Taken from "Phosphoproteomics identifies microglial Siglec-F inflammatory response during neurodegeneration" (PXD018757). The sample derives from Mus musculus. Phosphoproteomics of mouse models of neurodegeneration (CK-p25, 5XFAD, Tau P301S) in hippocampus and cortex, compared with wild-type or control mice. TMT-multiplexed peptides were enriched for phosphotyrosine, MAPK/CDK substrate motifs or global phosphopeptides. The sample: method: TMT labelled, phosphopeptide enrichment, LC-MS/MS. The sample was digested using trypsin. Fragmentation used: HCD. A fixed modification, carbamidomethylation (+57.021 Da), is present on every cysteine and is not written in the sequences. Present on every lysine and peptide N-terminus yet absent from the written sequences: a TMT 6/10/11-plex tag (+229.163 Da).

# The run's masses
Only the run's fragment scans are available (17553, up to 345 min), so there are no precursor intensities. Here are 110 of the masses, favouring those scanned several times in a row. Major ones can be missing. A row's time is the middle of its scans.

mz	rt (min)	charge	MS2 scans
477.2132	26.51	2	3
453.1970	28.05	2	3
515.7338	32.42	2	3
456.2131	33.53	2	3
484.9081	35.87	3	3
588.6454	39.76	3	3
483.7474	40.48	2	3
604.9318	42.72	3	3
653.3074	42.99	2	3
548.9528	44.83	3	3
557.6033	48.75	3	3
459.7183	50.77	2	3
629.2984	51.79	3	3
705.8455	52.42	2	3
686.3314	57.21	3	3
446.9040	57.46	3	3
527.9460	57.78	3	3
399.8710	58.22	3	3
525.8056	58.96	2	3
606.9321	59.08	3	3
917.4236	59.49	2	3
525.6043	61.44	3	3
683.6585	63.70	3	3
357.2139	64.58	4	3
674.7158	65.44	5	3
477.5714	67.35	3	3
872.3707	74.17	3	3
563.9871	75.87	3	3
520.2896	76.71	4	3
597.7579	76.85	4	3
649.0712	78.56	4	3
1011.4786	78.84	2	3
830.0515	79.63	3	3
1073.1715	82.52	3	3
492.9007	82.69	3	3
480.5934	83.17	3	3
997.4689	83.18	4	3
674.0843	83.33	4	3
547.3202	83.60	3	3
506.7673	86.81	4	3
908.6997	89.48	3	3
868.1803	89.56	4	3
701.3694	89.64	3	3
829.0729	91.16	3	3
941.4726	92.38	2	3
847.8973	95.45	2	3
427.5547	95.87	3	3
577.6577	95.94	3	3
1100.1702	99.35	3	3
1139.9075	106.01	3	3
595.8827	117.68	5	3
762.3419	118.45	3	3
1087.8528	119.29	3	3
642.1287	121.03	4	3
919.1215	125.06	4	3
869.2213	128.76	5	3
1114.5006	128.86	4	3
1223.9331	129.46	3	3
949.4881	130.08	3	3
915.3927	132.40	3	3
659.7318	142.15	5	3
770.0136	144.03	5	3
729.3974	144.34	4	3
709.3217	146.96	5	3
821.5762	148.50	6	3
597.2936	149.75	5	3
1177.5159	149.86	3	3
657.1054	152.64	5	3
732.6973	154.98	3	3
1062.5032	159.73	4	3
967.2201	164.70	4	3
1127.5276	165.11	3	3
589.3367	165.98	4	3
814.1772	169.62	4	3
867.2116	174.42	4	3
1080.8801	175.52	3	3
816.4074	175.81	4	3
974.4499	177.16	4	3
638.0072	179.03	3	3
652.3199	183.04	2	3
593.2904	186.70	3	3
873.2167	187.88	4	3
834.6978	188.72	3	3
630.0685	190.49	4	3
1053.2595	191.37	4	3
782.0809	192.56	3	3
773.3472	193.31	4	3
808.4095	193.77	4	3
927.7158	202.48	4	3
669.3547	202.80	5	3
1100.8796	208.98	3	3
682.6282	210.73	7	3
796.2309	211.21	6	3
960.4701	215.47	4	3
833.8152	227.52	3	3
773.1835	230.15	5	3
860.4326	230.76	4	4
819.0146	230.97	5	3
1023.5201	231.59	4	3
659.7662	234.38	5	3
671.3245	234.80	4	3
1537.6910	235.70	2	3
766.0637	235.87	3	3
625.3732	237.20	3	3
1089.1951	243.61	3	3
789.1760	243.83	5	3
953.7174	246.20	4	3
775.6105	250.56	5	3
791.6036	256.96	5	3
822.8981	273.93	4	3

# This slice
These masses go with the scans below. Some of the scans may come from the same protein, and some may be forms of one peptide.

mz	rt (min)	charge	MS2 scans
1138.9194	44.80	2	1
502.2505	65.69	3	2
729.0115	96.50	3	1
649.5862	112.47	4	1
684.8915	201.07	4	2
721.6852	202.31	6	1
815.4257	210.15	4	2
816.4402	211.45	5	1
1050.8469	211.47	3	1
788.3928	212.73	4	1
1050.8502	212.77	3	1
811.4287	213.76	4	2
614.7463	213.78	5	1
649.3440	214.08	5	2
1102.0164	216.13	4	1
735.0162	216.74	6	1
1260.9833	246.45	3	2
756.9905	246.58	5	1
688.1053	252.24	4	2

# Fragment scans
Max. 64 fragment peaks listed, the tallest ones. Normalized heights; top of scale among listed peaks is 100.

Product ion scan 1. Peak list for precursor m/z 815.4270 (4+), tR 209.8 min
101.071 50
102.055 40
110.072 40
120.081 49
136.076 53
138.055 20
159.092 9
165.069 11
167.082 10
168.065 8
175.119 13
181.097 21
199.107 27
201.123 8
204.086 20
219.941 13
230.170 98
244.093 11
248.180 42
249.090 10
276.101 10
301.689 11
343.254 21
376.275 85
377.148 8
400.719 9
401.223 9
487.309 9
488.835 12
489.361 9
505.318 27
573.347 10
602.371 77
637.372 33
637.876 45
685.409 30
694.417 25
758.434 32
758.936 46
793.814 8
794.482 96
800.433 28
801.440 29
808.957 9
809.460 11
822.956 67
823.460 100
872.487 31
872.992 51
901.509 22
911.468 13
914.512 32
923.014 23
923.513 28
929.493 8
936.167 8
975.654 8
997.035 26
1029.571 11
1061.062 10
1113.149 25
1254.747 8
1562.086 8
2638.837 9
Putative peptide: ITELDKDLEEVTM(+15.99)QLQDT(+79.97)PEK
Posterior probability: 99%
Could also be: none close
Source protein: Gamma-aminobutyric acid type B receptor subunit 2 (Gabbr2, Q80T41)
Peak identities: 823.460 b10++ isotope, 230.170 tag ion, 376.275 y1, 602.371 y3, 822.956 b10++, 872.992 b11++ isotope, 101.071 imm. Q, 758.936 b9++ isotope, 637.876 b7++ isotope, 102.055 imm. E, 637.372 b7++, 758.434 b9++, 872.487 b11++, 685.409 y4-H3PO4, 801.440 y5-H3PO4 isotope, 923.513 b12++ isotope, 800.433 y5-H3PO4, 505.318 y2, 923.014 b12++, 343.254 b1, 301.689 y3++, 573.347 b3, 487.309 y2-H2O, 400.719 y5-H3PO4++, 377.148 int TM(+15.99)Q

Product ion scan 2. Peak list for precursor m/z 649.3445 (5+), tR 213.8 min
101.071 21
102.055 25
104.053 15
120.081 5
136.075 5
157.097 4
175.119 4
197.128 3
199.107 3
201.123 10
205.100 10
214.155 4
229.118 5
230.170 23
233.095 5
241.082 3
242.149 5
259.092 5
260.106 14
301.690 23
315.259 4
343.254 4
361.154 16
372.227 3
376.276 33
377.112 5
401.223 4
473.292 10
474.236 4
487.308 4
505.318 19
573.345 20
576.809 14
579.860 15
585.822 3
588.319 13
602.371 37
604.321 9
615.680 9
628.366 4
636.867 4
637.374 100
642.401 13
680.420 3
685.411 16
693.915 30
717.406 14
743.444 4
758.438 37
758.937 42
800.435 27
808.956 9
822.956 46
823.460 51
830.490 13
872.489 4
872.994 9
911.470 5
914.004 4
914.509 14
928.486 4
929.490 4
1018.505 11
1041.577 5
Against scan 1, the neutral mass is about 15.99 Da lighter. Shared peaks include scan 1's b7++, b9++, b10++, b11++, y1, y2, y3 and y3++.
Putative peptide: ITELDKDLEEVTMQLQDT(+79.97)PEK
Posterior probability: 99%
Could also be: none close
Source protein: Gamma-aminobutyric acid type B receptor subunit 2 (Gabbr2, Q80T41)
Peak identities: 637.374 b7++, 823.460 b10++ isotope, 822.956 b10++, 758.937 b9++ isotope, 602.371 y3, 758.438 b9++, 376.276 y1, 693.915 b8++, 800.435 y5-H3PO4, 102.055 imm. E, 230.170 tag ion, 301.690 y3++, 101.071 imm. Q, 573.345 b3, 505.318 y2, 685.411 y4-H3PO4, 361.154 int TMQ, 579.860 b6++, 104.053 imm. M, 914.509 b12-NH3++, 260.106 int MQ, 588.319 int DKD, 473.292 int DK, 201.123 int VT, 205.100 int TM-CO, 1041.577 y7-H3PO4, 233.095 int TM, 229.118 int LD, 242.149 int QL, 259.092 int EE, 929.490 y6-H3PO4 isotope, 343.254 b1, 928.486 y6-H3PO4, 914.004 b12-H2O++, 872.489 b11++, 474.236 int TMQL, 628.366 b7-H2O++, 214.155 int QL-CO, 315.259 a1, 487.308 y2-H2O, 241.082 int EE-H2O

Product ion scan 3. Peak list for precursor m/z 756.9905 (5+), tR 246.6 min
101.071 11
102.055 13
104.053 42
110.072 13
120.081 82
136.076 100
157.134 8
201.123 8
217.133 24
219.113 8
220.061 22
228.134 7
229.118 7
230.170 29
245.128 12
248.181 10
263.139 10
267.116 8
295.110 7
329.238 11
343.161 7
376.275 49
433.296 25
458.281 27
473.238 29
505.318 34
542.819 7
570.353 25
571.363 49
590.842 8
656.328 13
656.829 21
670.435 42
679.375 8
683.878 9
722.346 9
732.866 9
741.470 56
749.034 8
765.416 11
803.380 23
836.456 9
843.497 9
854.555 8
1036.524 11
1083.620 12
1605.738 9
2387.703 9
Putative peptide: VEIVAINDPFIDLNYMVYMFQYDSTHGK
Posterior probability: 90%
Could also be: none close
Source protein: Glyceraldehyde-3-phosphate dehydrogenase (Gapdh, P16858)
Peak identities: 136.076 imm. Y, 120.081 imm. F, 741.470 b5, 571.363 b3, 376.275 y1, 670.435 b4, 104.053 imm. M, 230.170 tag ion, 473.238 int DPFI, 458.281 b2, 570.353 y3, 433.296 y2, 217.133 int PF-CO, 803.380 y11++, 656.829 y9++ isotope, 656.328 y9++, 102.055 imm. E, 110.072 imm. H, 1083.620 b8, 245.128 int PF, 1036.524 y7, 101.071 imm. Q, 329.238 b1, 263.139 int VY, 201.123 int ID-CO, 854.555 b6, 267.116 int YM-CO, 343.161 int IND, 228.134 int IN, 295.110 int YM, 229.118 int ID

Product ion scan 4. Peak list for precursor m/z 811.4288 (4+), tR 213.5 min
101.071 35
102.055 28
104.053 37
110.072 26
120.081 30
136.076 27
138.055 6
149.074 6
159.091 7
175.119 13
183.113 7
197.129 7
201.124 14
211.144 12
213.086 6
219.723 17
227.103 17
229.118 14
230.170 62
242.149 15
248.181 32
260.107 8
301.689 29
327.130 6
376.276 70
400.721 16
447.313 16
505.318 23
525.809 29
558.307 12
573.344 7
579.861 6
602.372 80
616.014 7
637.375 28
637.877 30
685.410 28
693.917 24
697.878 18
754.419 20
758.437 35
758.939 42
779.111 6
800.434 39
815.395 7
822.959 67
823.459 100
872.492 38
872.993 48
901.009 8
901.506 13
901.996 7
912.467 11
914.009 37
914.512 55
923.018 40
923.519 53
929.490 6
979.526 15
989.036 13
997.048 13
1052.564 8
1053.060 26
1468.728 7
The same neutral mass as scan 2, at another charge and at about the same time. The peaks in common include scan 2's b8++, b9++, b10++, b11++, y1, y2, y3 and y3++.
Putative peptide: ITELDKDLEEVTMQLQDT(+79.97)PEK
Posterior probability: 99%
Could also be: none close
Source protein: Gamma-aminobutyric acid type B receptor subunit 2 (Gabbr2, Q80T41)
Peak identities: 823.459 b10++ isotope, 602.372 y3, 376.276 y1, 822.959 b10++, 230.170 tag ion, 914.512 b12-H2O++ isotope, 923.519 b12++ isotope, 872.993 b11++ isotope, 758.939 b9++ isotope, 923.018 b12++, 800.434 y5-H3PO4, 872.492 b11++, 914.009 b12-H2O++, 104.053 imm. M, 101.071 imm. Q, 758.437 b9++, 637.877 b7++ isotope, 301.689 y3++, 685.410 y4-H3PO4, 102.055 imm. E, 637.375 b7++, 693.917 b8++, 505.318 y2, 227.103 int PE, 400.721 y5-H3PO4++, 979.526 b13-H2O++, 242.149 int QL, 229.118 int LD, 201.124 int VT, 260.107 int MQ, 1052.564 b14++, 183.113 int VT-H2O, 573.344 b3, 579.861 b6++

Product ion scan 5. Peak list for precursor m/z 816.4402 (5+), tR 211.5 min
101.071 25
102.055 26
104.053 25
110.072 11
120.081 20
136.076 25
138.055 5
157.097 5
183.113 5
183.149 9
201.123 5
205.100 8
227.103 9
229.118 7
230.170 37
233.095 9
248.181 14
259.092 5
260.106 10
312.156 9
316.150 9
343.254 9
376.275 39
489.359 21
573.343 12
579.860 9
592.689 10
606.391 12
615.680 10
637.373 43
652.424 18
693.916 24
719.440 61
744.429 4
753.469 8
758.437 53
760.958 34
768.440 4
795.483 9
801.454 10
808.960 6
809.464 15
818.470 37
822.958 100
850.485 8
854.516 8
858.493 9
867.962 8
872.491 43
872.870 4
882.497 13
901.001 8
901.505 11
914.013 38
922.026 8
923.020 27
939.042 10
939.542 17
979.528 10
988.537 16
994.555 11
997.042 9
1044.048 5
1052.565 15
Compared with scan 2, this peptide measures about 835.48 Da heavier. The peaks in common include scan 2's b3, b6++, b7++, b8++, b9++, b10++, b11++ and y1. Moved by the same mass, divided by the ion's charge: scan 2's y3++ to 719.440 (y8++ here).
Putative peptide: ITELDKDLEEVTMQLQDT(+79.97)PEKTTYIK
Posterior probability: 99%
Could also be: none close
Source protein: Gamma-aminobutyric acid type B receptor subunit 2 (Gabbr2, Q80T41)
Peak identities: 822.958 b10++, 719.440 y8++, 758.437 b9++, 872.491 b11++, 637.373 b7++, 376.275 y1, 914.013 b12-H2O++, 230.170 tag ion, 818.470 y10-H3PO4++, 760.958 y9-H3PO4++, 923.020 b12++, 102.055 imm. E, 104.053 imm. M, 101.071 imm. Q, 136.076 imm. Y, 693.916 b8++, 489.359 y2, 652.424 y3, 939.542 y12-H3PO4++ isotope, 988.537 b13++, 1052.565 b14++, 882.497 y11-H3PO4++, 606.391 y6++, 573.343 b3, 260.106 int MQ, 939.042 y12-H3PO4++, 801.454 b5, 979.528 b13-H2O++, 343.254 b1, 233.095 int TM, 227.103 int PE, 579.860 b6++, 854.516 y5, 205.100 int TM-CO, 753.469 y4, 229.118 int LD, 259.092 int EE, 183.113 int VT-H2O, 201.123 int VT, 1044.048 b14-NH3++

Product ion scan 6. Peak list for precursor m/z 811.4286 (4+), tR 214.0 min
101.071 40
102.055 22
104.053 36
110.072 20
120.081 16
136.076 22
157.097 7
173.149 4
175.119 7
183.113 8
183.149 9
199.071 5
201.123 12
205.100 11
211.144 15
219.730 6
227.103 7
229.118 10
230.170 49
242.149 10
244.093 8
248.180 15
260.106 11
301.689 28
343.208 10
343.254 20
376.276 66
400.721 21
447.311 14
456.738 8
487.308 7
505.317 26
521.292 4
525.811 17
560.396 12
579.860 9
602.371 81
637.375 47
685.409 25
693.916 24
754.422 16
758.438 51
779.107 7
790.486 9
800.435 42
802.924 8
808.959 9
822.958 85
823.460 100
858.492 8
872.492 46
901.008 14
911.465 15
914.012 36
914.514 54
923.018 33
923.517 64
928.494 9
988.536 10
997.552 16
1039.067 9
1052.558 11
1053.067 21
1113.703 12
Same precursor as scan 4. Recurring here: scan 4's b10++, b11++, b12++, b14++, y1, y2, y3 and y3++.
Putative peptide: ITELDKDLEEVTMQLQDT(+79.97)PEK
Posterior probability: 99%
Could also be: none close
Source protein: Gamma-aminobutyric acid type B receptor subunit 2 (Gabbr2, Q80T41)
Peak identities: 823.460 b10++ isotope, 822.958 b10++, 602.371 y3, 376.276 y1, 923.517 b12++ isotope, 914.514 b12-H2O++ isotope, 758.438 b9++, 230.170 tag ion, 637.375 b7++, 872.492 b11++, 800.435 y5-H3PO4, 101.071 imm. Q, 914.012 b12-H2O++, 104.053 imm. M, 923.018 b12++, 301.689 y3++, 505.317 y2, 685.409 y4-H3PO4, 693.916 b8++, 102.055 imm. E, 400.721 y5-H3PO4++, 1053.067 b14++ isotope, 343.254 b1, 201.123 int VT, 260.106 int MQ, 1052.558 b14++, 229.118 int LD, 343.208 y4-H3PO4++, 988.536 b13++, 242.149 int QL, 928.494 y6-H3PO4, 579.860 b6++, 244.093 int QD, 183.113 int VT-H2O, 227.103 int PE, 487.308 y2-H2O, 521.292 y7-H3PO4++

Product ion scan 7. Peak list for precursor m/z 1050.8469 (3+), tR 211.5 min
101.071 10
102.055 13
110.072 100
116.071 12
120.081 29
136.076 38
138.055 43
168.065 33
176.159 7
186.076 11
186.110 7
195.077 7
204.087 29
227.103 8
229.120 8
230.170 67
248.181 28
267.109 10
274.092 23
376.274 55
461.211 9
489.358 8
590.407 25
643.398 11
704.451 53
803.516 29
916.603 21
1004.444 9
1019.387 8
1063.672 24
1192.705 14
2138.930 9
Putative peptide: DSS(+79.97)QEYTDSTGIDLHEFLVNTLK
Posterior probability: 35%
Could also be: DS(+79.97)SQEYTDSTGIDLHEFLVNTLK 35%; DSSQEY(+79.97)TDSTGIDLHEFLVNTLK 15%
The doubt is over which residue is modified.
Source protein: R3H domain-containing protein 2 (R3hdm2, Q80TM6)
Peak identities for the first candidate: 110.072 imm. H, 230.170 tag ion, 376.274 y1, 704.451 y4, 136.076 imm. Y, 120.081 imm. F, 803.516 y5, 590.407 y3, 1063.672 y7, 916.603 y6, 1192.705 y8, 102.055 imm. E, 101.071 imm. Q, 267.109 int HE, 1019.387 b6, 229.120 int ID, 489.358 y2

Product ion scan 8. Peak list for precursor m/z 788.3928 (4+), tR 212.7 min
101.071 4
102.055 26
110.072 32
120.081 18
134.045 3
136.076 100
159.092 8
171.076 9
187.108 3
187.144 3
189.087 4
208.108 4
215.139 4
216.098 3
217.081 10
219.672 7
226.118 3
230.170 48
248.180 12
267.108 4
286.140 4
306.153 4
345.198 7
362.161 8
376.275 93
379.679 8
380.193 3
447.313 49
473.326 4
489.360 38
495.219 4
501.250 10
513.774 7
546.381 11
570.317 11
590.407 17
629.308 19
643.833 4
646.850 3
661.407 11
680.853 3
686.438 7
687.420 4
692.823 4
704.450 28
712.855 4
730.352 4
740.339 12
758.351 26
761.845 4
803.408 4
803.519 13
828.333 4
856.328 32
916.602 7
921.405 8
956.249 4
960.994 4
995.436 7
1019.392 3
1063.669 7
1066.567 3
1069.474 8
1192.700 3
Putative peptide: DSS(+79.97)QEYTDSTGIDLHEFLVNTLK
Posterior probability: 60%
Could also be: DS(+79.97)SQEYTDSTGIDLHEFLVNTLK 40%
The doubt is over which residue is modified.
Source protein: R3H domain-containing protein 2 (R3hdm2, Q80TM6)
Peak identities for the first candidate: 136.076 imm. Y, 376.275 y1, 230.170 tag ion, 489.360 y2, 856.328 b5, 110.072 imm. H, 704.450 y4, 102.055 imm. E, 758.351 b5-H3PO4, 629.308 b4-H3PO4, 120.081 imm. F, 590.407 y3, 803.519 y5, 217.081 int TD, 501.250 b3-H3PO4, 171.076 int ST-H2O, 916.602 y6, 345.198 b1, 1063.669 y7, 686.438 y4-H2O, 687.420 y4-NH3, 828.333 a5, 189.087 int ST, 267.108 int HE, 101.071 imm. Q, 286.140 int GID, 215.139 int TL, 495.219 int DLHE, 1019.392 b6, 380.193 int LHE, 216.098 int NT, 1066.567 y17++, 187.144 int TL-CO

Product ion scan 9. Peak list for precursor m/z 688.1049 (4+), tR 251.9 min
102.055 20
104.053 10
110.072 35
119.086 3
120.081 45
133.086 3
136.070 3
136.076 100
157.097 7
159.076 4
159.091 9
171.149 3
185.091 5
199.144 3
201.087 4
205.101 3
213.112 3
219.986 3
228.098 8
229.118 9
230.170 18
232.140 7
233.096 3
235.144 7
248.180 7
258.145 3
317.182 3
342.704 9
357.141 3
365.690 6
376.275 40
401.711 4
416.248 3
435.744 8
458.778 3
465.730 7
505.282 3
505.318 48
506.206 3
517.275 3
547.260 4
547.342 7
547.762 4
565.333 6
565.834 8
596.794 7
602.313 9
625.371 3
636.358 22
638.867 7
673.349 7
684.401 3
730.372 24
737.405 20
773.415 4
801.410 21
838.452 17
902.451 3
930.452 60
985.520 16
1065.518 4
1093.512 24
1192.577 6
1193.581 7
Putative peptide: WGEAGAEYVVESTGVFTTMEK
Posterior probability: 99%
Could also be: none close
Source protein: Glyceraldehyde-3-phosphate dehydrogenase (Gapdh, P16858)
Peak identities: 136.076 imm. Y, 930.452 b7, 505.318 y2, 120.081 imm. F, 376.275 y1, 1093.512 b8, 730.372 b5, 636.358 y3, 801.410 b6, 102.055 imm. E, 737.405 y4, 230.170 tag ion, 838.452 y5, 985.520 y6, 104.053 imm. M, 229.118 int VE, 602.313 b3, 159.091 imm. W, 673.349 b4, 157.097 int GV, 1193.581 b9 isotope, 1192.577 b9, 201.087 int EA, 159.076 int TG, 773.415 a6, 1065.518 a8, 902.451 a7, 199.144 int VV, 233.096 int TM, 258.145 int TGV, 205.101 int TM-CO, 416.248 b1, 171.149 int VV-CO

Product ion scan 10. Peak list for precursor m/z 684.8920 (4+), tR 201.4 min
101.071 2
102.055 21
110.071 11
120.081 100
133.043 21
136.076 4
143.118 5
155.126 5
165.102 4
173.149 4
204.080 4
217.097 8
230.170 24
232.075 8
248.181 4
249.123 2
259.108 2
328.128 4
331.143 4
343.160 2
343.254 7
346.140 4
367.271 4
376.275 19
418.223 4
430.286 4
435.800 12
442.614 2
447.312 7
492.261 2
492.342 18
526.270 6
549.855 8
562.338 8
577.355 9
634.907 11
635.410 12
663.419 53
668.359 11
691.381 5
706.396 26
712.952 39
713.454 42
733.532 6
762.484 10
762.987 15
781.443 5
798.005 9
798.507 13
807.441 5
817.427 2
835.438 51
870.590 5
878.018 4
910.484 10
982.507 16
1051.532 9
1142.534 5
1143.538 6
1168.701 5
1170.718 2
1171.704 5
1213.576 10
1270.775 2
Putative peptide: ISFEEFCAVVGGLDIHKK
Posterior probability: 99%
Could also be: none close
Source protein: Calcineurin subunit B type 1 (Ppp3r1, Q63810)
Peak identities: 120.081 imm. F, 663.419 y8++, 835.438 b5, 713.454 y9++ isotope, 712.952 y9++, 706.396 b4, 230.170 tag ion, 133.043 imm. C(cam), 102.055 imm. E, 376.275 y1, 492.342 y4++, 982.507 b6, 762.987 y10++ isotope, 798.507 y11++ isotope, 635.410 y7++ isotope, 435.800 y3++, 634.907 y7++, 110.071 imm. H, 1213.576 b8, 762.484 y10++, 798.005 y11++, 577.355 b3, 549.855 y5++, 232.075 int CA, 343.254 b1, 1143.538 b7 isotope, 733.532 y2, 807.441 a5, 870.590 y3, 1142.534 b7, 367.271 y2++, 430.286 b2, 331.143 int CAV, 204.080 int CA-CO, 878.018 y12++, 817.427 b5-H2O, 343.160 int GGLD, 442.614 y8+++

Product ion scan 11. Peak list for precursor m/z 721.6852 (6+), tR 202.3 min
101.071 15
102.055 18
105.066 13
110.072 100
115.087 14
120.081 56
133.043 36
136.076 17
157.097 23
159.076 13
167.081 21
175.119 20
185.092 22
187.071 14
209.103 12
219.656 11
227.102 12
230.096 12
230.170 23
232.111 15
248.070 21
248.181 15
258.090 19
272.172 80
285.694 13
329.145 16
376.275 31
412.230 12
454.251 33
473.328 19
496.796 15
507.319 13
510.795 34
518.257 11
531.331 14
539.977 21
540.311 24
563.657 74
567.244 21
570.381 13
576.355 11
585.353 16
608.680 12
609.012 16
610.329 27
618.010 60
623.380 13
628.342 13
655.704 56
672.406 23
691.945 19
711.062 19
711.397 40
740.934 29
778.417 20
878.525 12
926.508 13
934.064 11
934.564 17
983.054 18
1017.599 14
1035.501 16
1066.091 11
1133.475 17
Putative peptide: RLS(+79.97)LQLPILHHAYLPSIGGVDASCVSPCVS(+79.97)PTAS(+79.97)PR
Posterior probability: 80%
Could also be: none close
Source protein: Gamma-aminobutyric acid type B receptor subunit 2 (Gabbr2, Q80T41), if the peptide is right
Peak identities: 110.072 imm. H, 272.172 y2, 563.657 b12+++, 618.010 b13+++, 655.704 b14+++, 133.043 imm. C(cam), 510.795 b6++, 454.251 b5++, 740.934 b10++, 610.329 y6-H3PO4, 540.311 b11+++ isotope, 157.097 int GV, 672.406 b9++, 230.170 tag ion, 185.092 int PS, 248.070 int SC, 539.977 b11+++, 167.081 int PS-H2O, 567.244 y10-H3PO4++, 175.119 y1, 691.945 b10-H3PO4++, 258.090 int PC, 983.054 b14++, 136.076 imm. Y, 1133.475 y10-H3PO4, 934.564 b14-H3PO4++ isotope, 329.145 int GGVD, 101.071 imm. Q, 187.071 int DA, 159.076 int AS, 926.508 b13++, 209.103 int HA, 412.230 y4-H3PO4, 230.096 int PC-CO, 1066.091 b16-H2O++, 934.064 b14-H3PO4++

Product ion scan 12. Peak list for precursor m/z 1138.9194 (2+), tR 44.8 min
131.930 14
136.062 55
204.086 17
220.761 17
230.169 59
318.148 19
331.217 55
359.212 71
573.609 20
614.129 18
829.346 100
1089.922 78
Putative peptide: no peptide assigned

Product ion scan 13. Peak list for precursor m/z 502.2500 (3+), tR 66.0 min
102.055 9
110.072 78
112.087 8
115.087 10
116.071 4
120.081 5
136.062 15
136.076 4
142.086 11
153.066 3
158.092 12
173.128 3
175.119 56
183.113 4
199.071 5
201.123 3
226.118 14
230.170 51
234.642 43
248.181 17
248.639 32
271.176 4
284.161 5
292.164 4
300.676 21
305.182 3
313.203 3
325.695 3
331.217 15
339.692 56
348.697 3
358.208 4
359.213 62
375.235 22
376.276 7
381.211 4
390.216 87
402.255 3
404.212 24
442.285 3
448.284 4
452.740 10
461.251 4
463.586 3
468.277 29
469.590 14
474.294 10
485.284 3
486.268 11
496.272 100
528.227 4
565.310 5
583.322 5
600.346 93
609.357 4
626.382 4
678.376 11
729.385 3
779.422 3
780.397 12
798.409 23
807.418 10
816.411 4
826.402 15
Putative peptide: EHLS(+79.97)EPQSLR
Posterior probability: 99%
Could also be: none close
Source protein: Brefeldin A-inhibited guanine nucleotide-exchange protein 3 (Arfgef3, Q3UGY8)
Peak identities: 496.272 b2, 600.346 y5, 110.072 imm. H, 359.213 b1, 339.692 b4-H3PO4++, 175.119 y1, 230.170 tag ion, 248.639 b2++, 468.277 a2, 404.212 b5-H3PO4++, 798.409 y7-H3PO4, 375.235 y3, 300.676 y5++, 331.217 a1, 469.590 precursor-H3PO4+++, 226.118 int PQ, 158.092 y1-NH3, 486.268 y4-NH3, 678.376 b4-H3PO4, 807.418 b5-H3PO4, 452.740 b6-H3PO4++, 102.055 imm. E, 112.087 imm. R-NH3, 583.322 y5-NH3, 609.357 b3, 358.208 y3-NH3, 183.113 int SL-H2O, 271.176 y2-NH3, 292.164 y5-NH3++, 305.182 b3++, 201.123 int SL, 173.128 int SL-CO, 485.284 y4-H2O, 729.385 y6

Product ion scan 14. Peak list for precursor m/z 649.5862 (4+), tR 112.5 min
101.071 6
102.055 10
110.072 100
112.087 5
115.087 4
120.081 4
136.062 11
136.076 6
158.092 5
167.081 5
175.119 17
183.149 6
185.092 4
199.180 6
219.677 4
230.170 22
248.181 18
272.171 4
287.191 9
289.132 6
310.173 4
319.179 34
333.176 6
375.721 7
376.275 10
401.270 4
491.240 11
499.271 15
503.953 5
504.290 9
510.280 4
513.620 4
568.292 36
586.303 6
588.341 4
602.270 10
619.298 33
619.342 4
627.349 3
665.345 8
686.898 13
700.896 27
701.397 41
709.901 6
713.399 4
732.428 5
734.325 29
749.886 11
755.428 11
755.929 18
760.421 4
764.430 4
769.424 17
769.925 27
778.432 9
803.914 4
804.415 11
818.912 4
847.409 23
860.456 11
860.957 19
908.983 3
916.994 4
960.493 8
Putative peptide: GPDS(+79.97)PLLQRPQHLIDQGQMR
Posterior probability: 99%
Could also be: none close
Source protein: Brefeldin A-inhibited guanine nucleotide-exchange protein 3 (Arfgef3, Q3UGY8)
Peak identities: 110.072 imm. H, 701.397 b11-H3PO4++ isotope, 568.292 b4-H3PO4, 619.298 y5, 734.325 y6, 700.896 b11-H3PO4++, 769.925 b12-H3PO4++ isotope, 847.409 y7, 230.170 tag ion, 860.957 y14++ isotope, 769.424 b12-H3PO4++, 175.119 y1, 499.271 b3, 749.886 b11++, 860.456 y14++, 491.240 y4, 602.270 y5-NH3, 778.432 b6-H3PO4, 287.191 b1, 960.493 y8, 665.345 b5-H3PO4, 101.071 imm. Q, 289.132 y2-NH3, 158.092 y1-NH3, 112.087 imm. R-NH3, 916.994 y15++, 510.280 int QRPQ, 588.341 b9-H3PO4++, 803.914 y13++

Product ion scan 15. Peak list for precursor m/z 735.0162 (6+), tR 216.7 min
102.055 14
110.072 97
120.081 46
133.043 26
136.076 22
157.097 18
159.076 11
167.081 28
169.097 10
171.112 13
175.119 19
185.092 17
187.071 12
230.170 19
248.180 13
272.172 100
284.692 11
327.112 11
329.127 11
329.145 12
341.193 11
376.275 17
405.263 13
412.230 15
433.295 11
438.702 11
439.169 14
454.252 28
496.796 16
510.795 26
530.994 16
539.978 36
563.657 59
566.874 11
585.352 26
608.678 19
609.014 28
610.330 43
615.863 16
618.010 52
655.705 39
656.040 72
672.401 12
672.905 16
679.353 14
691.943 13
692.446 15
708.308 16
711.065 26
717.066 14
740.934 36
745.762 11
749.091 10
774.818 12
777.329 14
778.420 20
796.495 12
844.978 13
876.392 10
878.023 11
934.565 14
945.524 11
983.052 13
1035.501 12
Putative peptide: RLS(+79.97)LQLPILHHAYLPSIGGVDASCVS(+79.97)PCVS(+79.97)PTAS(+79.97)PR
Posterior probability: 60%
Could also be: RLS(+79.97)LQLPILHHAYLPSIGGVDAS(+79.97)CVSPCVS(+79.97)PTAS(+79.97)PR 20%; RLS(+79.97)LQLPILHHAYLPS(+79.97)IGGVDASCVSPCVS(+79.97)PTAS(+79.97)PR 15%
The doubt is over which residue is modified.
Source protein: Gamma-aminobutyric acid type B receptor subunit 2 (Gabbr2, Q80T41)
Peak identities for the first candidate: 272.172 y2, 110.072 imm. H, 656.040 b14+++ isotope, 563.657 b12+++, 618.010 b13+++, 610.330 y6-H3PO4, 655.705 b14+++, 740.934 b10++, 539.978 b11+++, 167.081 int PS-H2O, 454.252 b5++, 510.795 b6++, 133.043 imm. C(cam), 136.076 imm. Y, 230.170 tag ion, 175.119 y1, 157.097 int GV, 185.092 int PS, 615.863 b8++, 672.905 b9++ isotope, 708.308 y6, 412.230 y4-H3PO4, 692.446 b10-H3PO4++ isotope, 717.066 b16+++, 777.329 y7-H3PO4, 439.169 y3, 844.978 b12++, 405.263 b5-H3PO4++, 691.943 b10-H3PO4++, 171.112 int IG, 983.052 b14++, 672.401 b9++, 187.071 int DA, 329.145 int GGVD, 341.193 y3-H3PO4, 566.874 b8-H3PO4++, 438.702 y8-H3PO4++, 284.692 b3-H3PO4++, 159.076 int AS, 876.392 y8-H3PO4

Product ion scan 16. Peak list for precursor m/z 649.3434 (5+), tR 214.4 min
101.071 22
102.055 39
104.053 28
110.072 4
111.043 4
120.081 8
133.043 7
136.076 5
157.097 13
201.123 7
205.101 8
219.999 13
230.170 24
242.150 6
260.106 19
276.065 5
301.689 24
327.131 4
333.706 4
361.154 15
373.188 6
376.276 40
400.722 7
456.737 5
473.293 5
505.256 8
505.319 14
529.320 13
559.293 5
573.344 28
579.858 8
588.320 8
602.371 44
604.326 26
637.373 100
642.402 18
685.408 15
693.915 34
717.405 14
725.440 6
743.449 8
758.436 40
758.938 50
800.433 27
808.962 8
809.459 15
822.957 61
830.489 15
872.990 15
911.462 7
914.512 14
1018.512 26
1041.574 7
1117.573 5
The same neutral mass as scan 6, in a different charge state and at about the same time. Shared peaks include scan 6's b7++, b8++, b9++, b10++, y1, y2, y3 and y3++.
Putative peptide: ITELDKDLEEVTMQLQDT(+79.97)PEK
Posterior probability: 99%
Could also be: none close
Source protein: Gamma-aminobutyric acid type B receptor subunit 2 (Gabbr2, Q80T41)
Peak identities: 637.373 b7++, 822.957 b10++, 758.938 b9++ isotope, 602.371 y3, 376.276 y1, 758.436 b9++, 102.055 imm. E, 693.915 b8++, 104.053 imm. M, 573.344 b3, 800.433 y5-H3PO4, 230.170 tag ion, 301.689 y3++, 101.071 imm. Q, 260.106 int MQ, 685.408 y4-H3PO4, 361.154 int TMQ, 505.319 y2, 579.858 b6++, 588.320 int DKD, 1041.574 y7-H3PO4, 201.123 int VT, 400.722 y5-H3PO4++, 242.150 int QL, 373.188 int MQL, 473.293 int DK

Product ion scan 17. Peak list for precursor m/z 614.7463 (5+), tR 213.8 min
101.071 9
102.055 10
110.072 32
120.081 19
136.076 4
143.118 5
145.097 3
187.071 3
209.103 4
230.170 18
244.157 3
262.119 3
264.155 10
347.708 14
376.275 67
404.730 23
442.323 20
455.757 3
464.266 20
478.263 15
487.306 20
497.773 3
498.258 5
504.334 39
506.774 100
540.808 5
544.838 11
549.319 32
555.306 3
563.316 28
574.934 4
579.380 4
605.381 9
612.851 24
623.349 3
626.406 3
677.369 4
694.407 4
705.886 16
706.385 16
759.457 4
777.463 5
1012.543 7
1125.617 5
Putative peptide: VIHDNFGIVEGLM(+15.99)TTVHAITATQK
Posterior probability: 99%
Could also be: none close
Source protein: Glyceraldehyde-3-phosphate dehydrogenase (Gapdh, P16858)
Peak identities: 506.774 b7++, 376.275 y1, 504.334 y2, 110.072 imm. H, 563.316 b8++, 612.851 b9++, 404.730 b5++, 487.306 y2-NH3, 442.323 b2, 120.081 imm. F, 230.170 tag ion, 706.385 b11++ isotope, 705.886 b11++, 478.263 b6++, 347.708 b4++, 102.055 imm. E, 605.381 y3, 101.071 imm. Q, 1012.543 b7, 498.258 b7-NH3++, 777.463 y5, 1125.617 b8, 677.369 b10++, 759.457 y5-H2O, 694.407 b4, 579.380 b3, 209.103 int HA, 497.773 b7-H2O++, 244.157 y2-NH3++, 187.071 int EG, 262.119 int NF

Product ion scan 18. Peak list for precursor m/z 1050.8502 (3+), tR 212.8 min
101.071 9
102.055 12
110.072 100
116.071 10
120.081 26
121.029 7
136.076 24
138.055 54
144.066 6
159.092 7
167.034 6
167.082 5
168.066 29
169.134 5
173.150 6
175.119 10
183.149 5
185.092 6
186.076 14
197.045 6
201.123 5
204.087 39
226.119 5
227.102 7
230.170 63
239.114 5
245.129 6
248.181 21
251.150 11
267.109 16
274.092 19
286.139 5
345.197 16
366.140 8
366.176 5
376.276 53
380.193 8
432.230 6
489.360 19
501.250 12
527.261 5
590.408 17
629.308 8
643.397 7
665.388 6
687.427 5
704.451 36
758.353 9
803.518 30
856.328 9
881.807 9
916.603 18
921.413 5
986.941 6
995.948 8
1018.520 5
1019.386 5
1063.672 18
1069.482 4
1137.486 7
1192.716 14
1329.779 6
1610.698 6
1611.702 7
Putative peptide: DSS(+79.97)QEYTDSTGIDLHEFLVNTLK
Posterior probability: 95%
Could also be: none close
Source protein: R3H domain-containing protein 2 (R3hdm2, Q80TM6)
Peak identities: 110.072 imm. H, 230.170 tag ion, 376.276 y1, 704.451 y4, 803.518 y5, 120.081 imm. F, 136.076 imm. Y, 489.360 y2, 1063.672 y7, 916.603 y6, 590.408 y3, 267.109 int HE, 345.197 b1, 1192.716 y8, 501.250 b3-H3PO4, 102.055 imm. E, 251.150 int LH, 101.071 imm. Q, 758.353 b5-H3PO4, 856.328 b5, 629.308 b4-H3PO4, 380.193 int LHE, 1137.486 b8-H3PO4, 1611.702 b13-H3PO4 isotope, 1610.698 b13-H3PO4, 665.388 y9++, 1329.779 y9, 432.230 b2, 527.261 int LHEF, 286.139 int GID, 921.413 b6-H3PO4, 1019.386 b6, 239.114 int HE-CO, 687.427 y4-NH3, 366.176 int DLH

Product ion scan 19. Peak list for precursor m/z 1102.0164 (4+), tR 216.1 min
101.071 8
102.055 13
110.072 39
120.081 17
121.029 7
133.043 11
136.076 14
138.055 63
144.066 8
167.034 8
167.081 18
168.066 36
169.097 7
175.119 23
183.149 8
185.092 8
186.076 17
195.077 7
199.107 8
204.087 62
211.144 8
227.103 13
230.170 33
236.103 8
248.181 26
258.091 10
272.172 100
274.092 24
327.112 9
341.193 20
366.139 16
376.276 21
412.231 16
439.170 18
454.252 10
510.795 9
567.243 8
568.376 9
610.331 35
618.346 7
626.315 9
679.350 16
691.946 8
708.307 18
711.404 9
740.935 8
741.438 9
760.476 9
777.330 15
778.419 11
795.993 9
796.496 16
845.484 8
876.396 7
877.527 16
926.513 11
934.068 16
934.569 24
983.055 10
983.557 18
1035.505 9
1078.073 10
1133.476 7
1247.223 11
Putative peptide: RLS(+79.97)LQLPILHHAYLPSIGGVDASCVS(+79.97)PCVS(+79.97)PTAS(+79.97)PR
Posterior probability: 70%
Could also be: RLS(+79.97)LQLPILHHAYLPSIGGVDAS(+79.97)CVSPCVS(+79.97)PTAS(+79.97)PR 10%; RLS(+79.97)LQLPILHHAYLPS(+79.97)IGGVDASCVSPCVS(+79.97)PTAS(+79.97)PR 5%
The doubt is over which residue is modified.
Source protein: Gamma-aminobutyric acid type B receptor subunit 2 (Gabbr2, Q80T41)
Peak identities for the first candidate: 272.172 y2, 110.072 imm. H, 610.331 y6-H3PO4, 230.170 tag ion, 934.569 b14-H3PO4++ isotope, 175.119 y1, 341.193 y3-H3PO4, 167.081 int PS-H2O, 439.170 y3, 708.307 y6, 983.557 b14++ isotope, 934.068 b14-H3PO4++, 412.231 y4-H3PO4, 796.496 b12-H3PO4++ isotope, 877.527 b13-H3PO4++, 777.330 y7-H3PO4, 136.076 imm. Y, 1247.223 y33+++, 926.513 b13++, 133.043 imm. C(cam), 983.055 b14++, 454.252 b5++, 258.091 int PC, 741.438 b10++ isotope, 568.376 b3-H3PO4, 760.476 b11-H3PO4++, 510.795 b6++, 795.993 b12-H3PO4++, 691.946 b10-H3PO4++, 185.092 int PS, 740.935 b10++, 567.243 y10-H3PO4++, 199.107 int PT, 211.144 int LP, 183.149 int LP-CO, 101.071 imm. Q, 876.396 y8-H3PO4, 1133.476 y10-H3PO4

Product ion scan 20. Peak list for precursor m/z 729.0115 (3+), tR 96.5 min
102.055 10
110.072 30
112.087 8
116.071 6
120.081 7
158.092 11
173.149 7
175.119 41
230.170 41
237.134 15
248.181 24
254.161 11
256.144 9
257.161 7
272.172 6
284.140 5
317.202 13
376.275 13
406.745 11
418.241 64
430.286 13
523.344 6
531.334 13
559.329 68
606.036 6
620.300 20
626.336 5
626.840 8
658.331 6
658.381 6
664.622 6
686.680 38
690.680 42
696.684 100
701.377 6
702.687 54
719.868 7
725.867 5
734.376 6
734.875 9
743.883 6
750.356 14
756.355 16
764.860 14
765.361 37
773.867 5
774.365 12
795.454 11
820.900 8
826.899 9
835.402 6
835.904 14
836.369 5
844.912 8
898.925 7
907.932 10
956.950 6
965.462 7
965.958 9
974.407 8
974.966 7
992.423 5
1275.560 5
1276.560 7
Putative peptide: SLEPRPWSS(+79.97)TDSDGSVR
Posterior probability: 65%
Could also be: SLEPRPWS(+79.97)STDSDGSVR 30%
The doubt is over which residue is modified.
Source protein: R3H domain-containing protein 2 (R3hdm2, Q80TM6)
Peak identities for the first candidate: 559.329 b3, 418.241 y4, 175.119 y1, 230.170 tag ion, 620.300 y6, 764.860 y14-H3PO4++, 317.202 b1, 430.286 b2, 531.334 a3, 406.745 b5++, 158.092 y1-NH3, 795.454 b5-NH3, 102.055 imm. E, 734.875 b11-H3PO4++ isotope, 626.840 b9-H3PO4++ isotope, 112.087 imm. R-NH3, 257.161 y2-NH3, 1276.560 y12-H3PO4 isotope, 734.376 b11-H3PO4++, 835.402 b13-H3PO4++, 836.369 y8, 992.423 y10-H3PO4, 626.336 b9-H3PO4++, 1275.560 y12-H3PO4

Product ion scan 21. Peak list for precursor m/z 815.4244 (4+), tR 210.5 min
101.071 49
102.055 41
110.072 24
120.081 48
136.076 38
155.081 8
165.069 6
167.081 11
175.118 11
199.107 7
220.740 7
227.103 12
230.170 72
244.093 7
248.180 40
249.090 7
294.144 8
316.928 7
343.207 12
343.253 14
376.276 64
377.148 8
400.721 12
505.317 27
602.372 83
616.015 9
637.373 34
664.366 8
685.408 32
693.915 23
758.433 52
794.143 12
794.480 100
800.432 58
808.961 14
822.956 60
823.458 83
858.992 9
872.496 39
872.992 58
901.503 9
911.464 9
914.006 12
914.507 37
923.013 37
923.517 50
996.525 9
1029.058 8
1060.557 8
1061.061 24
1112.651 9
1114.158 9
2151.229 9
The same precursor as scan 1. The peaks in common include scan 1's b7++, b9++, b10++, b11++, b12++, y1, y2 and y3.
Putative peptide: ITELDKDLEEVTM(+15.99)QLQDT(+79.97)PEK
Posterior probability: 99%
Could also be: none close
Source protein: Gamma-aminobutyric acid type B receptor subunit 2 (Gabbr2, Q80T41)
Peak identities: 602.372 y3, 823.458 b10++ isotope, 230.170 tag ion, 376.276 y1, 822.956 b10++, 872.992 b11++ isotope, 800.432 y5-H3PO4, 758.433 b9++, 923.517 b12++ isotope, 101.071 imm. Q, 102.055 imm. E, 872.496 b11++, 914.507 b12-NH3++, 923.013 b12++, 637.373 b7++, 685.408 y4-H3PO4, 505.317 y2, 693.915 b8++, 343.253 b1, 400.721 y5-H3PO4++, 914.006 b12-H2O++, 343.207 y4-H3PO4++, 227.103 int PE, 996.525 b13++, 1060.557 b14++, 377.148 int TM(+15.99)Q, 249.090 int TM(+15.99), 199.107 int PE-CO, 244.093 int QD

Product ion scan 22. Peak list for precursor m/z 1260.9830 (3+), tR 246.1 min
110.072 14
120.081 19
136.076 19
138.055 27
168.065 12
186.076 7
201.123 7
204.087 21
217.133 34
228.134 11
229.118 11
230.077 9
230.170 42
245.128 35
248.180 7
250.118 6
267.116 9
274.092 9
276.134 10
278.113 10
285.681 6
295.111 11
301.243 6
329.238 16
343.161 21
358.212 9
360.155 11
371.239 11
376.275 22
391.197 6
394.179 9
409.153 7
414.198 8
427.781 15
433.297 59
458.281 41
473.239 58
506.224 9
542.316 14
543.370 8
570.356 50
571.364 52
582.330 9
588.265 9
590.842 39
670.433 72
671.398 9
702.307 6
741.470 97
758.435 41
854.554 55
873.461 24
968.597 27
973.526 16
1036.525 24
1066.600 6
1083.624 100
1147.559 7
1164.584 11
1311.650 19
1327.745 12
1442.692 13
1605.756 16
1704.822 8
The same neutral mass as scan 3, at another charge and at about the same time. The peaks in common include scan 3's b4, b5, b6, b8, y1, y2, y3 and y7.
Putative peptide: VEIVAINDPFIDLNYMVYMFQYDSTHGK
Posterior probability: 99%
Could also be: none close
Source protein: Glyceraldehyde-3-phosphate dehydrogenase (Gapdh, P16858)
Peak identities: 1083.624 b8, 741.470 b5, 670.433 b4, 433.297 y2, 473.239 int DPFI, 854.554 b6, 571.364 b3, 570.356 y3, 230.170 tag ion, 458.281 b2, 758.435 y5, 245.128 int PF, 217.133 int PF-CO, 968.597 b7, 1036.525 y7, 873.461 y6, 376.275 y1, 343.161 int IND, 120.081 imm. F, 1311.650 y9, 136.076 imm. Y, 1605.756 y11, 329.238 b1, 110.072 imm. H, 1442.692 y10, 1327.745 b10, 1164.584 y8, 295.111 int YM, 229.118 int ID, 360.155 int DPF, 228.134 int IN, 278.113 int NY, 276.134 int FQ, 671.398 y4, 267.116 int YM-CO, 394.179 int YMV, 506.224 int DLNY, 358.212 int PFI, 230.077 int ND, 414.198 int AIND, 1704.822 y12, 543.370 a3, 409.153 int NYM, 1147.559 y8-NH3, 201.123 int ID-CO, 250.118 int NY-CO, 301.243 a1, 1066.600 b8-NH3, 391.197 int LNY, 285.681 y3++

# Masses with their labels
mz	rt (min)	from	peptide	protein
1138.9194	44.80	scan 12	not assigned	-
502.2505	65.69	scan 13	EHLS(+79.97)EPQSLR	Arfgef3
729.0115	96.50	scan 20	SLEPRPWSS(+79.97)TDSDGSVR (site uncertain)	R3hdm2
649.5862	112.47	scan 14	GPDS(+79.97)PLLQRPQHLIDQGQMR	Arfgef3
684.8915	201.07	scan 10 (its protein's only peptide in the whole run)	ISFEEFCAVVGGLDIHKK	Ppp3r1 (rests on one peptide)
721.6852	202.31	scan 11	RLS(+79.97)LQLPILHHAYLPSIGGVDASCVSPCVS(+79.97)PTAS(+79.97)PR (uncertain)	Gabbr2, if the peptide is right
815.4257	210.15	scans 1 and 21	ITELDKDLEEVTM(+15.99)QLQDT(+79.97)PEK	Gabbr2
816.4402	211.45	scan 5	ITELDKDLEEVTMQLQDT(+79.97)PEKTTYIK	Gabbr2
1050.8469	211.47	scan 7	DSS(+79.97)QEYTDSTGIDLHEFLVNTLK (site uncertain)	R3hdm2
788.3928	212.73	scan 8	DSS(+79.97)QEYTDSTGIDLHEFLVNTLK (site uncertain)	R3hdm2
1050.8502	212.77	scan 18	DSS(+79.97)QEYTDSTGIDLHEFLVNTLK	R3hdm2
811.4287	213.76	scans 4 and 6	ITELDKDLEEVTMQLQDT(+79.97)PEK	Gabbr2
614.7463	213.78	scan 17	VIHDNFGIVEGLM(+15.99)TTVHAITATQK	Gapdh
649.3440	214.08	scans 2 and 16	ITELDKDLEEVTMQLQDT(+79.97)PEK	Gabbr2
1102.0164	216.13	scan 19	RLS(+79.97)LQLPILHHAYLPSIGGVDASCVS(+79.97)PCVS(+79.97)PTAS(+79.97)PR (site uncertain)	Gabbr2
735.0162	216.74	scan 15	RLS(+79.97)LQLPILHHAYLPSIGGVDASCVS(+79.97)PCVS(+79.97)PTAS(+79.97)PR (site uncertain)	Gabbr2
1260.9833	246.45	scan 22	VEIVAINDPFIDLNYMVYMFQYDSTHGK	Gapdh
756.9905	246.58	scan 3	VEIVAINDPFIDLNYMVYMFQYDSTHGK	Gapdh
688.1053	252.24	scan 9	WGEAGAEYVVESTGVFTTMEK	Gapdh

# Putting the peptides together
- Scans 1, 2, 4, 5, 6, 15, 16, 19 and 21: 3 peptides of Gamma-aminobutyric acid type B receptor subunit 2 (Gabbr2, Q80T41). These scans cover residues 801-826 and 890-925 of its 940 residues. Scan 11 may belong here too.
- Scans 3, 9, 17 and 22: 3 peptides of Glyceraldehyde-3-phosphate dehydrogenase (Gapdh, P16858). These scans cover residues 26-53, 85-105 and 161-184 of its 333 residues.
- Scans 7, 8, 18 and 20: 2 peptides of R3H domain-containing protein 2 (R3hdm2, Q80TM6). These scans cover residues 141-163 and 354-370 of its 1044 residues.
- Scans 13 and 14: 2 peptides of Brefeldin A-inhibited guanine nucleotide-exchange protein 3 (Arfgef3, Q3UGY8). These scans cover residues 1963-1972 and 2051-2070 of its 2170 residues.